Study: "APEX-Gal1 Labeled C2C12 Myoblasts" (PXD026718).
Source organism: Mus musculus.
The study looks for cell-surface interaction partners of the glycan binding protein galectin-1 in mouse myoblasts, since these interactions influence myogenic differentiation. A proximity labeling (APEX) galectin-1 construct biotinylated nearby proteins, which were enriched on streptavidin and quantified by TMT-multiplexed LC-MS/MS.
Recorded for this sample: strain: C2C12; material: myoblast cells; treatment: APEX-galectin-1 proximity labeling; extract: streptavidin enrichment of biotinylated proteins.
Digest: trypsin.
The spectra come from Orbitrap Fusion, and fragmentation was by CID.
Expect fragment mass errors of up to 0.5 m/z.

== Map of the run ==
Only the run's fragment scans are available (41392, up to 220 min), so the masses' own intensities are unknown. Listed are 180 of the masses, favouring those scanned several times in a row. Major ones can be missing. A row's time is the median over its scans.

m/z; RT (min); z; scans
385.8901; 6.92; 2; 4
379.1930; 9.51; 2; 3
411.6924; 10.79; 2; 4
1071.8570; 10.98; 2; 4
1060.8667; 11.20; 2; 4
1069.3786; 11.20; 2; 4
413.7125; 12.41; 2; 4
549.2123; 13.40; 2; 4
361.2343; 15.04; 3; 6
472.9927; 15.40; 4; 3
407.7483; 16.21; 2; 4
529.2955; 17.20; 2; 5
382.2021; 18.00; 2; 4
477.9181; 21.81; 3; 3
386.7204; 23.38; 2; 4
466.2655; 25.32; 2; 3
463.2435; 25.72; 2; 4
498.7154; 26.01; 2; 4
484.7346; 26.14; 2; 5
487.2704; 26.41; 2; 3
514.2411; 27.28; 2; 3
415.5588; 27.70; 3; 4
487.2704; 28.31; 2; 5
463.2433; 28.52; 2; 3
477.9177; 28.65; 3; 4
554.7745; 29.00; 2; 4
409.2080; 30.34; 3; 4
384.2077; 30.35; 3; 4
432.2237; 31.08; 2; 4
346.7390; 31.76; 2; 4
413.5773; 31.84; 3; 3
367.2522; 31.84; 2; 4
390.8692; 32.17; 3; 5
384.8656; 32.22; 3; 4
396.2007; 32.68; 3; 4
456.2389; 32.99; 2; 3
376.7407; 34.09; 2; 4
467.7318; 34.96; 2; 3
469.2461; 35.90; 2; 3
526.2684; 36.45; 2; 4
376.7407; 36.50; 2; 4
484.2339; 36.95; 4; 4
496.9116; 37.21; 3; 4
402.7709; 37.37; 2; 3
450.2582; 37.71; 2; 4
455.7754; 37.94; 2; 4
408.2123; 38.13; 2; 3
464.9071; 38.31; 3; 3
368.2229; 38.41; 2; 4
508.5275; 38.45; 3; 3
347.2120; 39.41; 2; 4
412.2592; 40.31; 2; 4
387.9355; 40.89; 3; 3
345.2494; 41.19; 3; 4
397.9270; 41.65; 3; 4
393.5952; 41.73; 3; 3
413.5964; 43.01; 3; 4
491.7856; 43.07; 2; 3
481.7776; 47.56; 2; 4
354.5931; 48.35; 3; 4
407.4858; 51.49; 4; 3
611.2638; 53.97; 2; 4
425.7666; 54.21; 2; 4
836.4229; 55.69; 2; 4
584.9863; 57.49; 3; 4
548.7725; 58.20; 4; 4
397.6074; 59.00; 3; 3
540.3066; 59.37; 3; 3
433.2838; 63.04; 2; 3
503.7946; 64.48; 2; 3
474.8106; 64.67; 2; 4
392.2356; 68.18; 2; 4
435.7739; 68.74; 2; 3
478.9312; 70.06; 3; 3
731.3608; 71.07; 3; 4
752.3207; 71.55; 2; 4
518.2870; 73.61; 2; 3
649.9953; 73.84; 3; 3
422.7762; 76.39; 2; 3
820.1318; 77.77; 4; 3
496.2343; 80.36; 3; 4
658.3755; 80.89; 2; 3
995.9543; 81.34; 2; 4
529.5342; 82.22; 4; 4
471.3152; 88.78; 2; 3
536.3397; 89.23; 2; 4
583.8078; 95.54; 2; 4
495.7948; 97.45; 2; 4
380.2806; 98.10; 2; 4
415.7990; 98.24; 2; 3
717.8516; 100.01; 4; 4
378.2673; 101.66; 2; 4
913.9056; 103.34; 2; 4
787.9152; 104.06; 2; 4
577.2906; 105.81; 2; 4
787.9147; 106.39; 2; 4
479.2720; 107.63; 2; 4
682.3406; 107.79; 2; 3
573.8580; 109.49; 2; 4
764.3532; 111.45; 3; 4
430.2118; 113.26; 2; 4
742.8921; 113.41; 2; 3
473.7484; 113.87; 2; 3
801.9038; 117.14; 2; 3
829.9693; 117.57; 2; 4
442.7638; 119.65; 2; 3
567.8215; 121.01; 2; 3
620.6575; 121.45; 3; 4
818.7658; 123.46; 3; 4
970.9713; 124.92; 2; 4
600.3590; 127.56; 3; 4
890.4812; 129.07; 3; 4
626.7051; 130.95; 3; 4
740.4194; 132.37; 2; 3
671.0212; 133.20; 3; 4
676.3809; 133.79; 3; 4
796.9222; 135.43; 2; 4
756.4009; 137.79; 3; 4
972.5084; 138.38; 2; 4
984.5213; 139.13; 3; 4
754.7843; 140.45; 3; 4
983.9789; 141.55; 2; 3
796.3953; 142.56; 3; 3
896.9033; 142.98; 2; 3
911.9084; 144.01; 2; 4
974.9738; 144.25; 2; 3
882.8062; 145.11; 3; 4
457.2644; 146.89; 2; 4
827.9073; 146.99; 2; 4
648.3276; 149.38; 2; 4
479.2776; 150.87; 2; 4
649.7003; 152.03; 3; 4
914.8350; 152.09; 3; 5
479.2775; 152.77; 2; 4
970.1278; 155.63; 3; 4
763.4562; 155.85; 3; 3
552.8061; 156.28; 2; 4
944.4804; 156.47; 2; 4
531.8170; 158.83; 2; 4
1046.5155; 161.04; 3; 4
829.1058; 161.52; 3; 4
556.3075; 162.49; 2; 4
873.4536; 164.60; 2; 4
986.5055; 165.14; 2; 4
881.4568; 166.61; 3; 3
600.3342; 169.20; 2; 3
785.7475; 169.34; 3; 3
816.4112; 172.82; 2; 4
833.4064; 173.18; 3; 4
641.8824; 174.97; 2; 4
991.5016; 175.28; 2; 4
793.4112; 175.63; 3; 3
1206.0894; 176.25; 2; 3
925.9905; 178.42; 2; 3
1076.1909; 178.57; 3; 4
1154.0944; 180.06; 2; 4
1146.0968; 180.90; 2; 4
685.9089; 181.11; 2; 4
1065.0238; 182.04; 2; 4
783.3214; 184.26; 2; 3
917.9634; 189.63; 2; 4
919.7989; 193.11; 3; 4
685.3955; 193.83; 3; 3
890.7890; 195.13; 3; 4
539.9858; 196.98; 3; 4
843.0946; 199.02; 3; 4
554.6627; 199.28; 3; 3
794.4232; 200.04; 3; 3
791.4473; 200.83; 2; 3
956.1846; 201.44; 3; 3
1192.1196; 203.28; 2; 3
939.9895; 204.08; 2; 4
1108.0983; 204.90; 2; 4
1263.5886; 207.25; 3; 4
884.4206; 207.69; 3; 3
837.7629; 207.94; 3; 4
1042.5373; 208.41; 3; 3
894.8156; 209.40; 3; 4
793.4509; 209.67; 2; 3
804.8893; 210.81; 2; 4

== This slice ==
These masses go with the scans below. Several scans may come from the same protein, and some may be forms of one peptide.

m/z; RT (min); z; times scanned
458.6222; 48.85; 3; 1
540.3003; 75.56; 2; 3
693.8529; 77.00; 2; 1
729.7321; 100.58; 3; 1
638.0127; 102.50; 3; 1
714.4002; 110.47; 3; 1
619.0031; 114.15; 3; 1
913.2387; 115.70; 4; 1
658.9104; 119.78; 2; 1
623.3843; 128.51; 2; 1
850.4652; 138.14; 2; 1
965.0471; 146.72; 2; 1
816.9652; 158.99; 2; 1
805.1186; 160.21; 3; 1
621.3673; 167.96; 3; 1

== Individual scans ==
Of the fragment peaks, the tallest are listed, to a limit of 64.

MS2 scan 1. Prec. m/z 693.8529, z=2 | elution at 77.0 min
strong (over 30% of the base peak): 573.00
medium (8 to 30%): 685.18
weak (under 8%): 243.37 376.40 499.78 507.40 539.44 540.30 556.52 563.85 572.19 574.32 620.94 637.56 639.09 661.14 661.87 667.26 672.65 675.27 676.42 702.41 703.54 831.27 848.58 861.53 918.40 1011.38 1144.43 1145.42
Fragment annotation: y1 +K[+229.1629] 376.40; y2 +Y 539.44; y3 +Y 702.41; y5 +SE 918.40; y7 +PE 1144.43; y7++ 573.00; b7 848.58; b8 +Y 1011.38; y2 isotope 540.30; y3 isotope 703.54; y7 isotope 1145.42
Sequence: LEPESEYYK[+229.1629] (confident)
From: Angiopoietin-related protein 2 (Angptl2, Q9R045)

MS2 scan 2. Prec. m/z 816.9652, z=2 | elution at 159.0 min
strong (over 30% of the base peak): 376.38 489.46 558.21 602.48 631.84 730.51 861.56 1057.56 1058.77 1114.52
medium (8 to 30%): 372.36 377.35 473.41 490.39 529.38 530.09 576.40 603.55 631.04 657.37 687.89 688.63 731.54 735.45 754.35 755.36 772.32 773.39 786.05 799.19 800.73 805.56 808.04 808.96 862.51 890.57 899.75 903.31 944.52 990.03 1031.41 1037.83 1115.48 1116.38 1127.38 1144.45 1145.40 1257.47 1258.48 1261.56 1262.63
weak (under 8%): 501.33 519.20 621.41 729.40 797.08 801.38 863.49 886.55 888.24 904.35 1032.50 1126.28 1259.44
Fragment annotation: y1 +K[+229.1629] 376.38; y2 +L 489.46; y3 +I 602.48; y4 +Q 730.51; y5 +M 861.56; y7 +PV 1057.56; y7++ 529.38; y8 +G 1114.52; y9 +F 1261.56; y9++ 631.84; y10++ +I 687.89; b3 +EEI 372.36; b4 +F 519.20; b5 +G 576.40; b7 +PV 772.32; b8 +M 903.31; b9 +Q 1031.41; b10 +I 1144.45; b11 +L 1257.47; b4-H2O 501.33; b7-H2O 754.35; b5-H2O or y8++ 558.21; p-H2O++ 808.04; y1 isotope 377.35; y2 isotope 490.39; y3 isotope 603.55; y4 isotope 731.54; y5 isotope 862.51; b8 isotope 904.35; b9 isotope 1032.50; y8 isotope 1115.48; b11 isotope 1258.48
Sequence: EEIFGPVMQILK[+229.1629] (confident)
From: Aldehyde dehydrogenase, mitochondrial (Aldh2, P47738)

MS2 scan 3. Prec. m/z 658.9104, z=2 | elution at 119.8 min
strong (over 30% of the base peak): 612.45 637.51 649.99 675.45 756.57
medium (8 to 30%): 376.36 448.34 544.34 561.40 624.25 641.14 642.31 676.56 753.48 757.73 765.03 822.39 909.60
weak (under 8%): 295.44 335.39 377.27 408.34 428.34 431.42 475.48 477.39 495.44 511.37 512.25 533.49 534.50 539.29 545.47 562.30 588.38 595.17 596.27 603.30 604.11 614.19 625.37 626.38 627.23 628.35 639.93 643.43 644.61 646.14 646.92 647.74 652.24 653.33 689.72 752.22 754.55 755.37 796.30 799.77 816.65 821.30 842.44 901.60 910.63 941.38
Fragment annotation: y1 +K[+229.1629] 376.36; y2 +V 475.48; y5 +PAI 756.57; b4 448.34; b5 +I 561.40; y7-NH3 909.60; b5-NH3 544.34; p-H2O++ 649.99; y1 isotope 377.27; b5 isotope 562.30; y5 isotope 757.73; y7-NH3 isotope 910.63
Sequence: LNYGIPAIVK[+229.1629] (confident)
From: Junction plakoglobin (Jup, Q02257)

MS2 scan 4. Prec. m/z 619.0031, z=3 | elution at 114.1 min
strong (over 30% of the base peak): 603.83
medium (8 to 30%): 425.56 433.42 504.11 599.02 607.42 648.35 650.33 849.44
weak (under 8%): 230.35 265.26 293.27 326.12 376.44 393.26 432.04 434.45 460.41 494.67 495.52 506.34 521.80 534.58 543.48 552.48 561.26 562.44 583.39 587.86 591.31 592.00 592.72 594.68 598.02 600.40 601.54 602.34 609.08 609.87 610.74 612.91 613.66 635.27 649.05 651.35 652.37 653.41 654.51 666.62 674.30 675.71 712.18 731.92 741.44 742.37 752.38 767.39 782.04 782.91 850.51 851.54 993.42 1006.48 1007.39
Fragment annotation: y3 +AFR 393.26; y5 +FI 653.41; y7 +PV 849.44; y7++ 425.56; y12++ 782.04; b3 +YEK[+229.1629] 650.33; b7 1006.48; b7++ 504.11; b8++ +P 552.48; b11++ +VFI 731.92; b3 isotope 651.35; y5 isotope 654.51; y7 isotope 850.51
Sequence: YEK[+229.1629]PDGSPVFIAFR (confident)
From: CD166 antigen (Alcam, Q61490)

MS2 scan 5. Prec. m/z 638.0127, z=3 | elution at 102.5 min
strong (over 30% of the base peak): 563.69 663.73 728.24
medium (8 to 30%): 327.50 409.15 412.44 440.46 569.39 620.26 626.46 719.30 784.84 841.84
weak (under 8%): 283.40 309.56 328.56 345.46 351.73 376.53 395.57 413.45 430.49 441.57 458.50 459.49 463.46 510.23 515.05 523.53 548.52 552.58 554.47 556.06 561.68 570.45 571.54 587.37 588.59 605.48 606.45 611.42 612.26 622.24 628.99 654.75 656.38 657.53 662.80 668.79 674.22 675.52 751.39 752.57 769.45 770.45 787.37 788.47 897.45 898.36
Fragment annotation: y5++ 409.15; y8++ +PLV 563.69; y9++ +L 620.26; y10++ +S 663.73; y11++ +E 728.24; y12++ +L 784.84; y13++ +N 841.84; b5 587.37; b6 +S 674.22; b7 +L 787.37; y6-H2O 897.45; b5-H2O 569.39; b6-H2O 656.38; y11-H2O++ or y11-NH3++ 719.30; b5-H2O isotope 570.45; b7 isotope 788.47; y6-H2O isotope 898.36
Sequence: ETNLESLPLVDTHSK[+229.1629] (confident)
From: Vimentin (Vim, P20152)

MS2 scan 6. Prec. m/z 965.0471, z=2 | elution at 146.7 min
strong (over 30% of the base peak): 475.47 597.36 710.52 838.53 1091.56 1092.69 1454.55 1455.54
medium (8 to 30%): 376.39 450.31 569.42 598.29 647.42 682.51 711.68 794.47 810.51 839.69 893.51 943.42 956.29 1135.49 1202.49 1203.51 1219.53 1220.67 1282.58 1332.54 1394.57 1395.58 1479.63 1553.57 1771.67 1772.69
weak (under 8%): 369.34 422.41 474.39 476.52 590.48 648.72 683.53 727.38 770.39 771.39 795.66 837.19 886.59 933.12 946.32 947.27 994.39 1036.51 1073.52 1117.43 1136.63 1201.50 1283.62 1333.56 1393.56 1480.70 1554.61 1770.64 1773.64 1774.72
Fragment annotation: y1 +K[+229.1629] 376.39; y2 +V 475.47; y3 +D 590.48; y4 +G 647.42; y5 +F 794.47; y6 +V 893.51; y8 +PT 1091.56; y9 +Q 1219.53; y10 +I 1332.54; y11 +F 1479.63; b2 +[+229.1629]-GY 450.31; b3 +F 597.36; b4 +I 710.52; b5 +Q 838.53; b7 +PT 1036.51; b8 +V 1135.49; b9 +F 1282.58; b11 +GD 1454.55; y8-H2O 1073.52; a2 422.41; a3 569.42; a4 682.51; a5 810.51; p-H2O++ 956.29; y2 isotope 476.52; b3 isotope 598.29; b4 isotope 711.68; y5 isotope 795.66; b5 isotope 839.69; y8 isotope 1092.69; b8 isotope 1136.63; y9 isotope 1220.67; b9 isotope 1283.62; y10 isotope 1333.56; b11 isotope 1455.54; y11 isotope 1480.70
Sequence: [+229.1629]-GYFIQPTVFGDVK[+229.1629] (confident)
From: Aldehyde dehydrogenase, mitochondrial (Aldh2, P47738)

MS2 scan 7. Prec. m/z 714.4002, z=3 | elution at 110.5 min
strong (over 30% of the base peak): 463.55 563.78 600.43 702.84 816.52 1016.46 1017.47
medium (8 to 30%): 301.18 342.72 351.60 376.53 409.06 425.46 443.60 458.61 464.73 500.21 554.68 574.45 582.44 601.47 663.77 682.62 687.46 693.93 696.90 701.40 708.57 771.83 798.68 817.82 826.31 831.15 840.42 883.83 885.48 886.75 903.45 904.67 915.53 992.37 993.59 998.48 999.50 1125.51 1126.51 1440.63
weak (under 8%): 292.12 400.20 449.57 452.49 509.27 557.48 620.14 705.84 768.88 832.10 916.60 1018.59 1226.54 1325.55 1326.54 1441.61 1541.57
Compared with scan 5, this peptide measures about 229.16 Da heavier. Shared peaks include scan 5's y8++ and y9++. Shifted by that mass: scan 5's b6 to 903.45, b7 to 1016.46.
Fragment annotation: y1 +K[+229.1629] 376.53; y2 +S 463.55; y3 +H 600.43; y4 +T 701.40; y4++ 351.60; y6 +VD 915.53; y6++ 458.61; y8 +PL 1125.51; y8++ 563.78; y9++ +L 620.14; b3 +[+229.1629]-ETN 574.45; b4 +L 687.46; b6 +ES 903.45; b6++ 452.49; b7 +L 1016.46; b7++ 509.27; b9 +PL 1226.54; b12++ +VDT 771.83; b13++ +H 840.42; y3-H2O 582.44; b6-H2O 885.48; b13-H2O++ 831.15; y5++ or b5++ 409.06; y10++ or b10++ 663.77; y5 or b5 816.52; b14++ or y14-NH3++ 883.83; p-H2O+++ 708.57; y2 isotope 464.73; y3 isotope 601.47; y6 isotope 916.60; b7 isotope 1017.47; y8 isotope 1126.51
Sequence: [+229.1629]-ETNLESLPLVDTHSK[+229.1629] (confident)
From: Vimentin (Vim, P20152)

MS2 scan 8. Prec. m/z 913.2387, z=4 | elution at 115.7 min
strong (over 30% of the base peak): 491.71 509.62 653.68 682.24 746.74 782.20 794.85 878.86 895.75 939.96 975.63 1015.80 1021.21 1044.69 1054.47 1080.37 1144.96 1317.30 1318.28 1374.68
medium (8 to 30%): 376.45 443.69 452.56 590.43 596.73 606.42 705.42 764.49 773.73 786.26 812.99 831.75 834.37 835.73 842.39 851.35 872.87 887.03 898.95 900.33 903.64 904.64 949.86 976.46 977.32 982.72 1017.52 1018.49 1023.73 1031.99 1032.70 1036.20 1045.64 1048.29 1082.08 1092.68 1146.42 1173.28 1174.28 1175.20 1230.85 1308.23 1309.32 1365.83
Fragment annotation: y1 +K[+229.1629] 376.45; y3 +VD 590.43; y4 +D 705.42; y5 +E 834.37; y7++ +NK[+229.1629] 653.68; y9++ +EG 746.74; y10++ +A 782.20; y11++ +V 831.75; y12++ +Q 895.75; y13++ +C[+57.0215] 975.63; y14++ +I 1031.99; y16++ +EV 1146.42; y20++ 1317.30; y20+++ 878.86; y21++ +N 1374.68; y24+++ +PTV 1015.80; b3 +K[+229.1629]TF 606.42; b6 +PTV 903.64; b6++ 452.56; b7 +N 1017.52; b7++ 509.62; b13++ 794.85; b14++ +I 851.35; b17++ +C[+57.0215]QV 1044.69; b18++ +A 1080.37; b19++ +E 1144.96; b20++ +G 1173.28; b23+++ +NK[+229.1629]E 982.72; b24+++ +D 1021.21; b7 isotope 1018.49
Sequence: K[+229.1629]TFPTVNPSTGEVIC[+57.0215]QVAEGNK[+229.1629]EDVDK[+229.1629] (confident)
From: Aldehyde dehydrogenase, mitochondrial (Aldh2, P47738)

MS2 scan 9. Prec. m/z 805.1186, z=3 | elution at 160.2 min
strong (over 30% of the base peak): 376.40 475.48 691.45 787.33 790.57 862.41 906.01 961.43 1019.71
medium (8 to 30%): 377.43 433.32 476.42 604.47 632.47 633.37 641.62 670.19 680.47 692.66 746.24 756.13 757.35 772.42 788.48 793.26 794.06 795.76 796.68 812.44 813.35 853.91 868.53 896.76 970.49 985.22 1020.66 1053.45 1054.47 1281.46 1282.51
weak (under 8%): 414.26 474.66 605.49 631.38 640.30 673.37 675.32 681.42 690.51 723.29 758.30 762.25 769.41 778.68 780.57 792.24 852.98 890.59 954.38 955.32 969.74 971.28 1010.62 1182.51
Fragment annotation: y1 +K[+229.1629] 376.40; y2 +V 475.48; y3 +E 604.47; y4 +S 691.45; y5 +V 790.57; y13++ 787.33; b11++ 641.62; b14++ +DGG 756.13; b15++ +I 812.44; b16++ +V 862.41; b18++ +SE 970.49; b19++ +V 1019.71; b11-H2O++ 632.47; b17-H2O++ 896.76; b19-H2O++ 1010.62; y1 isotope 377.43; y2 isotope 476.42; y3 isotope 605.49
Sequence: QIETLQQLVEVDGGIVSEVK[+229.1629] (confident)
From: Angiopoietin-related protein 2 (Angptl2, Q9R045)

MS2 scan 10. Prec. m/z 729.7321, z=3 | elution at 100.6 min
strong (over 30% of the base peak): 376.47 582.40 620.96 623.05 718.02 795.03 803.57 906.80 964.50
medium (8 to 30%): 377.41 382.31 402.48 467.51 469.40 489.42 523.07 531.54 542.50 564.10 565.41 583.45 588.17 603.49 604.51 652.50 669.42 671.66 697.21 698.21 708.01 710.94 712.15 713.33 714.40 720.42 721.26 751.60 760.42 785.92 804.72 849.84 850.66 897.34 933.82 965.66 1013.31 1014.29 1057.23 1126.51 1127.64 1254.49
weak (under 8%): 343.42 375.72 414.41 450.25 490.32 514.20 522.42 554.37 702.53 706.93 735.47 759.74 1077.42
Fragment annotation: y1 +K[+229.1629] 376.47; y2 +L 489.42; y3 +N 603.49; y6++ +SDQ 467.51; y7++ +Q 531.54; y8++ +I 588.17; y12++ 803.57; b4 469.40; b5 +I 582.40; b6 +S 669.42; b10++ 564.10; b12++ +QS 671.66; b15++ +DQN 849.84; b16++ +L 906.80; b5-NH3 565.41; a5 554.37; y9++ or b6-NH3 652.50; y1 isotope 377.41; y2 isotope 490.32; b5 isotope 583.45; y3 isotope 604.51
Sequence: IINQISTNEIQSDQNLK[+229.1629] (confident)
From: Angiopoietin-related protein 2 (Angptl2, Q9R045)

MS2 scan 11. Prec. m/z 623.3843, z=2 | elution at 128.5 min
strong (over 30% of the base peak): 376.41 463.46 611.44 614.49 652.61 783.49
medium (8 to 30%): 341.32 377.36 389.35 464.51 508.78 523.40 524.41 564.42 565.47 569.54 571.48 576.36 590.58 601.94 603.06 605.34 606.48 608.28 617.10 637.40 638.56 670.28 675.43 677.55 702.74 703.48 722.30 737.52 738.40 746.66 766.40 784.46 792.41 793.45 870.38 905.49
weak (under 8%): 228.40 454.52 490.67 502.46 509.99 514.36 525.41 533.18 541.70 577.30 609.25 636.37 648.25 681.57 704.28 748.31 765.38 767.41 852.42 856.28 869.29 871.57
Fragment annotation: y1 +K[+229.1629] 376.41; y2 +S 463.46; y3 +L 576.36; y4 +T 677.55; y5 +D 792.41; y6 +L 905.49; b3 +LNI 341.32; b4 +L 454.52; b5 +D 569.54; b6 +T 670.28; b7 +L 783.49; b8 +S 870.38; b7-H2O 765.38; b7-NH3 766.40; b8-H2O 852.42; p-H2O++ 614.49; y1 isotope 377.36; y2 isotope 464.51; y3 isotope 577.30; b7-NH3 isotope 767.41; b7 isotope 784.46; b8 isotope 871.57
Sequence: LNILDTLSK[+229.1629] (confident)
From: 26S proteasome non-ATPase regulatory subunit 2 (Psmd2, Q8VDM4)

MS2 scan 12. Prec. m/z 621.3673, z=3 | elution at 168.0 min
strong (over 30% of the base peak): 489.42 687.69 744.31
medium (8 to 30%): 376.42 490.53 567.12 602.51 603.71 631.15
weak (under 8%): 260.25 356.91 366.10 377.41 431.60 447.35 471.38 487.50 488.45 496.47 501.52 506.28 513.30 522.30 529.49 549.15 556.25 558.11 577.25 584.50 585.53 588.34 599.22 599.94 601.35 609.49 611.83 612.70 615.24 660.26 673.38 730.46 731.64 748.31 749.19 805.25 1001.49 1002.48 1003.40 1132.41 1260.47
Relative to scan 2, this peptide measures about 229.16 Da heavier. Shared peaks include that scan's y1, y2 and y3. Moved by the same mass: scan 2's b3 to 601.35, b7 to 1001.49.
Fragment annotation: y1 +K[+229.1629] 376.42; y2 +L 489.42; y3 +I 602.51; y5++ +MQ 431.60; b2 +[+229.1629]-EE 488.45; b3 +I 601.35; b7 1001.49; b7++ 501.52; b8++ +M 567.12; b9++ +Q 631.15; b10++ +I 687.69; b11++ +L 744.31; y1 isotope 377.41; y2 isotope 490.53; b7 isotope 1002.48
Sequence: [+229.1629]-EEIFGPVMQILK[+229.1629] (confident)
From: Aldehyde dehydrogenase, mitochondrial (Aldh2, P47738)

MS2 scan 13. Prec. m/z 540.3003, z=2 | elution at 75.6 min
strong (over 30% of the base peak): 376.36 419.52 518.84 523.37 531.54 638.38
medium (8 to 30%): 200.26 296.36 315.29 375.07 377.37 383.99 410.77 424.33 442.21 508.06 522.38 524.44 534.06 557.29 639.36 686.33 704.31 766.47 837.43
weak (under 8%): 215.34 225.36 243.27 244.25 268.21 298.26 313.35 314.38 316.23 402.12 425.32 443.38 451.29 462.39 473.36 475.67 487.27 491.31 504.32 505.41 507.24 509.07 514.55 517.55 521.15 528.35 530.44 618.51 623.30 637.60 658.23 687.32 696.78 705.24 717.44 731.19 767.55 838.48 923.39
Fragment annotation: y1 +K[+229.1629] 376.36; y2 +F 523.37; y3 +D 638.38; y4 +Q 766.47; y4++ 383.99; y5 +A 837.43; y5++ 419.52; b2 +EI 243.27; b4 +AQ 442.21; b5 +D 557.29; b6 +F 704.31; b4-H2O 424.33; b6-H2O 686.33; p-H2O++ 531.54; y1 isotope 377.37; b4 isotope 443.38; y2 isotope 524.44; y3 isotope 639.36; y4 isotope 767.55; y5 isotope 838.48
Sequence: EIAQDFK[+229.1629] (confident)
From: Histone H3.1 (H3c1, P68433) (or a close relative)

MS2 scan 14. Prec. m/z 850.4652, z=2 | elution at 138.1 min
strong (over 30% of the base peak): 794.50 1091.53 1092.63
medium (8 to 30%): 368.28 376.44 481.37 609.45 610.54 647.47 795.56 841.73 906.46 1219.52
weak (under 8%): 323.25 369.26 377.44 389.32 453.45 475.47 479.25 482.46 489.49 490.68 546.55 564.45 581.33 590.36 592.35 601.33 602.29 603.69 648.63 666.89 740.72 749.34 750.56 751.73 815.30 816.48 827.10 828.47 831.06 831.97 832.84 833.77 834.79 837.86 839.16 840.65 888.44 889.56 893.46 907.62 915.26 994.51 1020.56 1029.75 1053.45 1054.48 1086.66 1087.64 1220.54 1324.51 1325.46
Compared with scan 6, this peptide measures about 229.16 Da lighter. Recurring here: that scan's y1, y2, y3, y4, y5, y6, y8 and y9. Shifted by that mass: that scan's b3 to 368.28, b4 to 481.37, b5 to 609.45, b8 to 906.46.
Fragment annotation: y1 +K[+229.1629] 376.44; y2 +V 475.47; y3 +D 590.36; y4 +G 647.47; y5 +F 794.50; y6 +V 893.46; y7 +T 994.51; y8 +P 1091.53; y9 +Q 1219.52; b3 +GYF 368.28; b4 +I 481.37; b5 +Q 609.45; b8 +PTV 906.46; b5-NH3 592.35; b8-H2O 888.44; a4 453.45; a5 581.33; p-H2O++ 841.73; b3 isotope 369.26; y1 isotope 377.44; b4 isotope 482.46; y4 isotope 648.63; y5 isotope 795.56; b8 isotope 907.62; y8 isotope 1092.63; y9 isotope 1220.54
Sequence: GYFIQPTVFGDVK[+229.1629] (confident)
From: Aldehyde dehydrogenase, mitochondrial (Aldh2, P47738)

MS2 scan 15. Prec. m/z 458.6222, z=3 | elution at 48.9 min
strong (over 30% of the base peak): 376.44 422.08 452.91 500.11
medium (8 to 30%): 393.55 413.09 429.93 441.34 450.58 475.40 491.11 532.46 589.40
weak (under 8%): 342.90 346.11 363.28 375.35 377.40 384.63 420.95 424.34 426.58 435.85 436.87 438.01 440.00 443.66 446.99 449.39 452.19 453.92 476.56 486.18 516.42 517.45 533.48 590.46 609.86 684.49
Fragment annotation: y1 +K[+229.1629] 376.44; y2 +V 475.40; y3 +G 532.46; y4 +G 589.40; y7++ +PAT 429.93; b3 +K[+229.1629]SA 516.42; b5 +PA 684.49; b6++ +T 393.55; b7++ +G 422.08; b8++ +G 450.58; b9++ +V 500.11; b8-H2O++ 441.34; b9-H2O++ 491.11; p-H2O+++ 452.91; y1 isotope 377.40; y2 isotope 476.56; b3 isotope 517.45; y3 isotope 533.48; y4 isotope 590.46
Sequence: K[+229.1629]SAPATGGVK[+229.1629] (tentative); alternatively [+229.1629]-KSAPATGGVK[+229.1629] (doubtful)
From: Histone H3.1 (H3c1, P68433) (or a close relative), if the peptide is right

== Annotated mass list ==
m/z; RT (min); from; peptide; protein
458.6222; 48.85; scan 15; K[+229.1629]SAPATGGVK[+229.1629] (only a guess); H3c1 (or a close relative), if the peptide is right
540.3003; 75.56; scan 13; EIAQDFK[+229.1629]; H3c1 (or a close relative)
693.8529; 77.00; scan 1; LEPESEYYK[+229.1629]; Angptl2
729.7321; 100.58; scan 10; IINQISTNEIQSDQNLK[+229.1629]; Angptl2
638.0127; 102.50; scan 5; ETNLESLPLVDTHSK[+229.1629]; Vim
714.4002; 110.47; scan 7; [+229.1629]-ETNLESLPLVDTHSK[+229.1629]; Vim
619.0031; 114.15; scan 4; YEK[+229.1629]PDGSPVFIAFR; Alcam
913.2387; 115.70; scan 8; K[+229.1629]TFPTVNPSTGEVIC[+57.0215]QVAEGNK[+229.1629]EDVDK[+229.1629]; Aldh2
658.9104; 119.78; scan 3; LNYGIPAIVK[+229.1629]; Jup
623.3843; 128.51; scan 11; LNILDTLSK[+229.1629]; Psmd2
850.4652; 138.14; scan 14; GYFIQPTVFGDVK[+229.1629]; Aldh2
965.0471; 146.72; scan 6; [+229.1629]-GYFIQPTVFGDVK[+229.1629]; Aldh2
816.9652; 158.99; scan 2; EEIFGPVMQILK[+229.1629]; Aldh2
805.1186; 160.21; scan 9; QIETLQQLVEVDGGIVSEVK[+229.1629]; Angptl2
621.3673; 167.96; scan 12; [+229.1629]-EEIFGPVMQILK[+229.1629]; Aldh2

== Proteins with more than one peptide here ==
- Scans 1, 9 and 10: 3 peptides of Angiopoietin-related protein 2 (Angptl2, Q9R045). These scans cover residues 102-121, 233-249 and 386-394 of its 493 residues.
- Scans 2, 6, 8, 12 and 14: 3 peptides of Aldehyde dehydrogenase, mitochondrial (Aldh2, P47738). These scans cover residues 54-80, 397-409 and 417-428 of its 519 residues.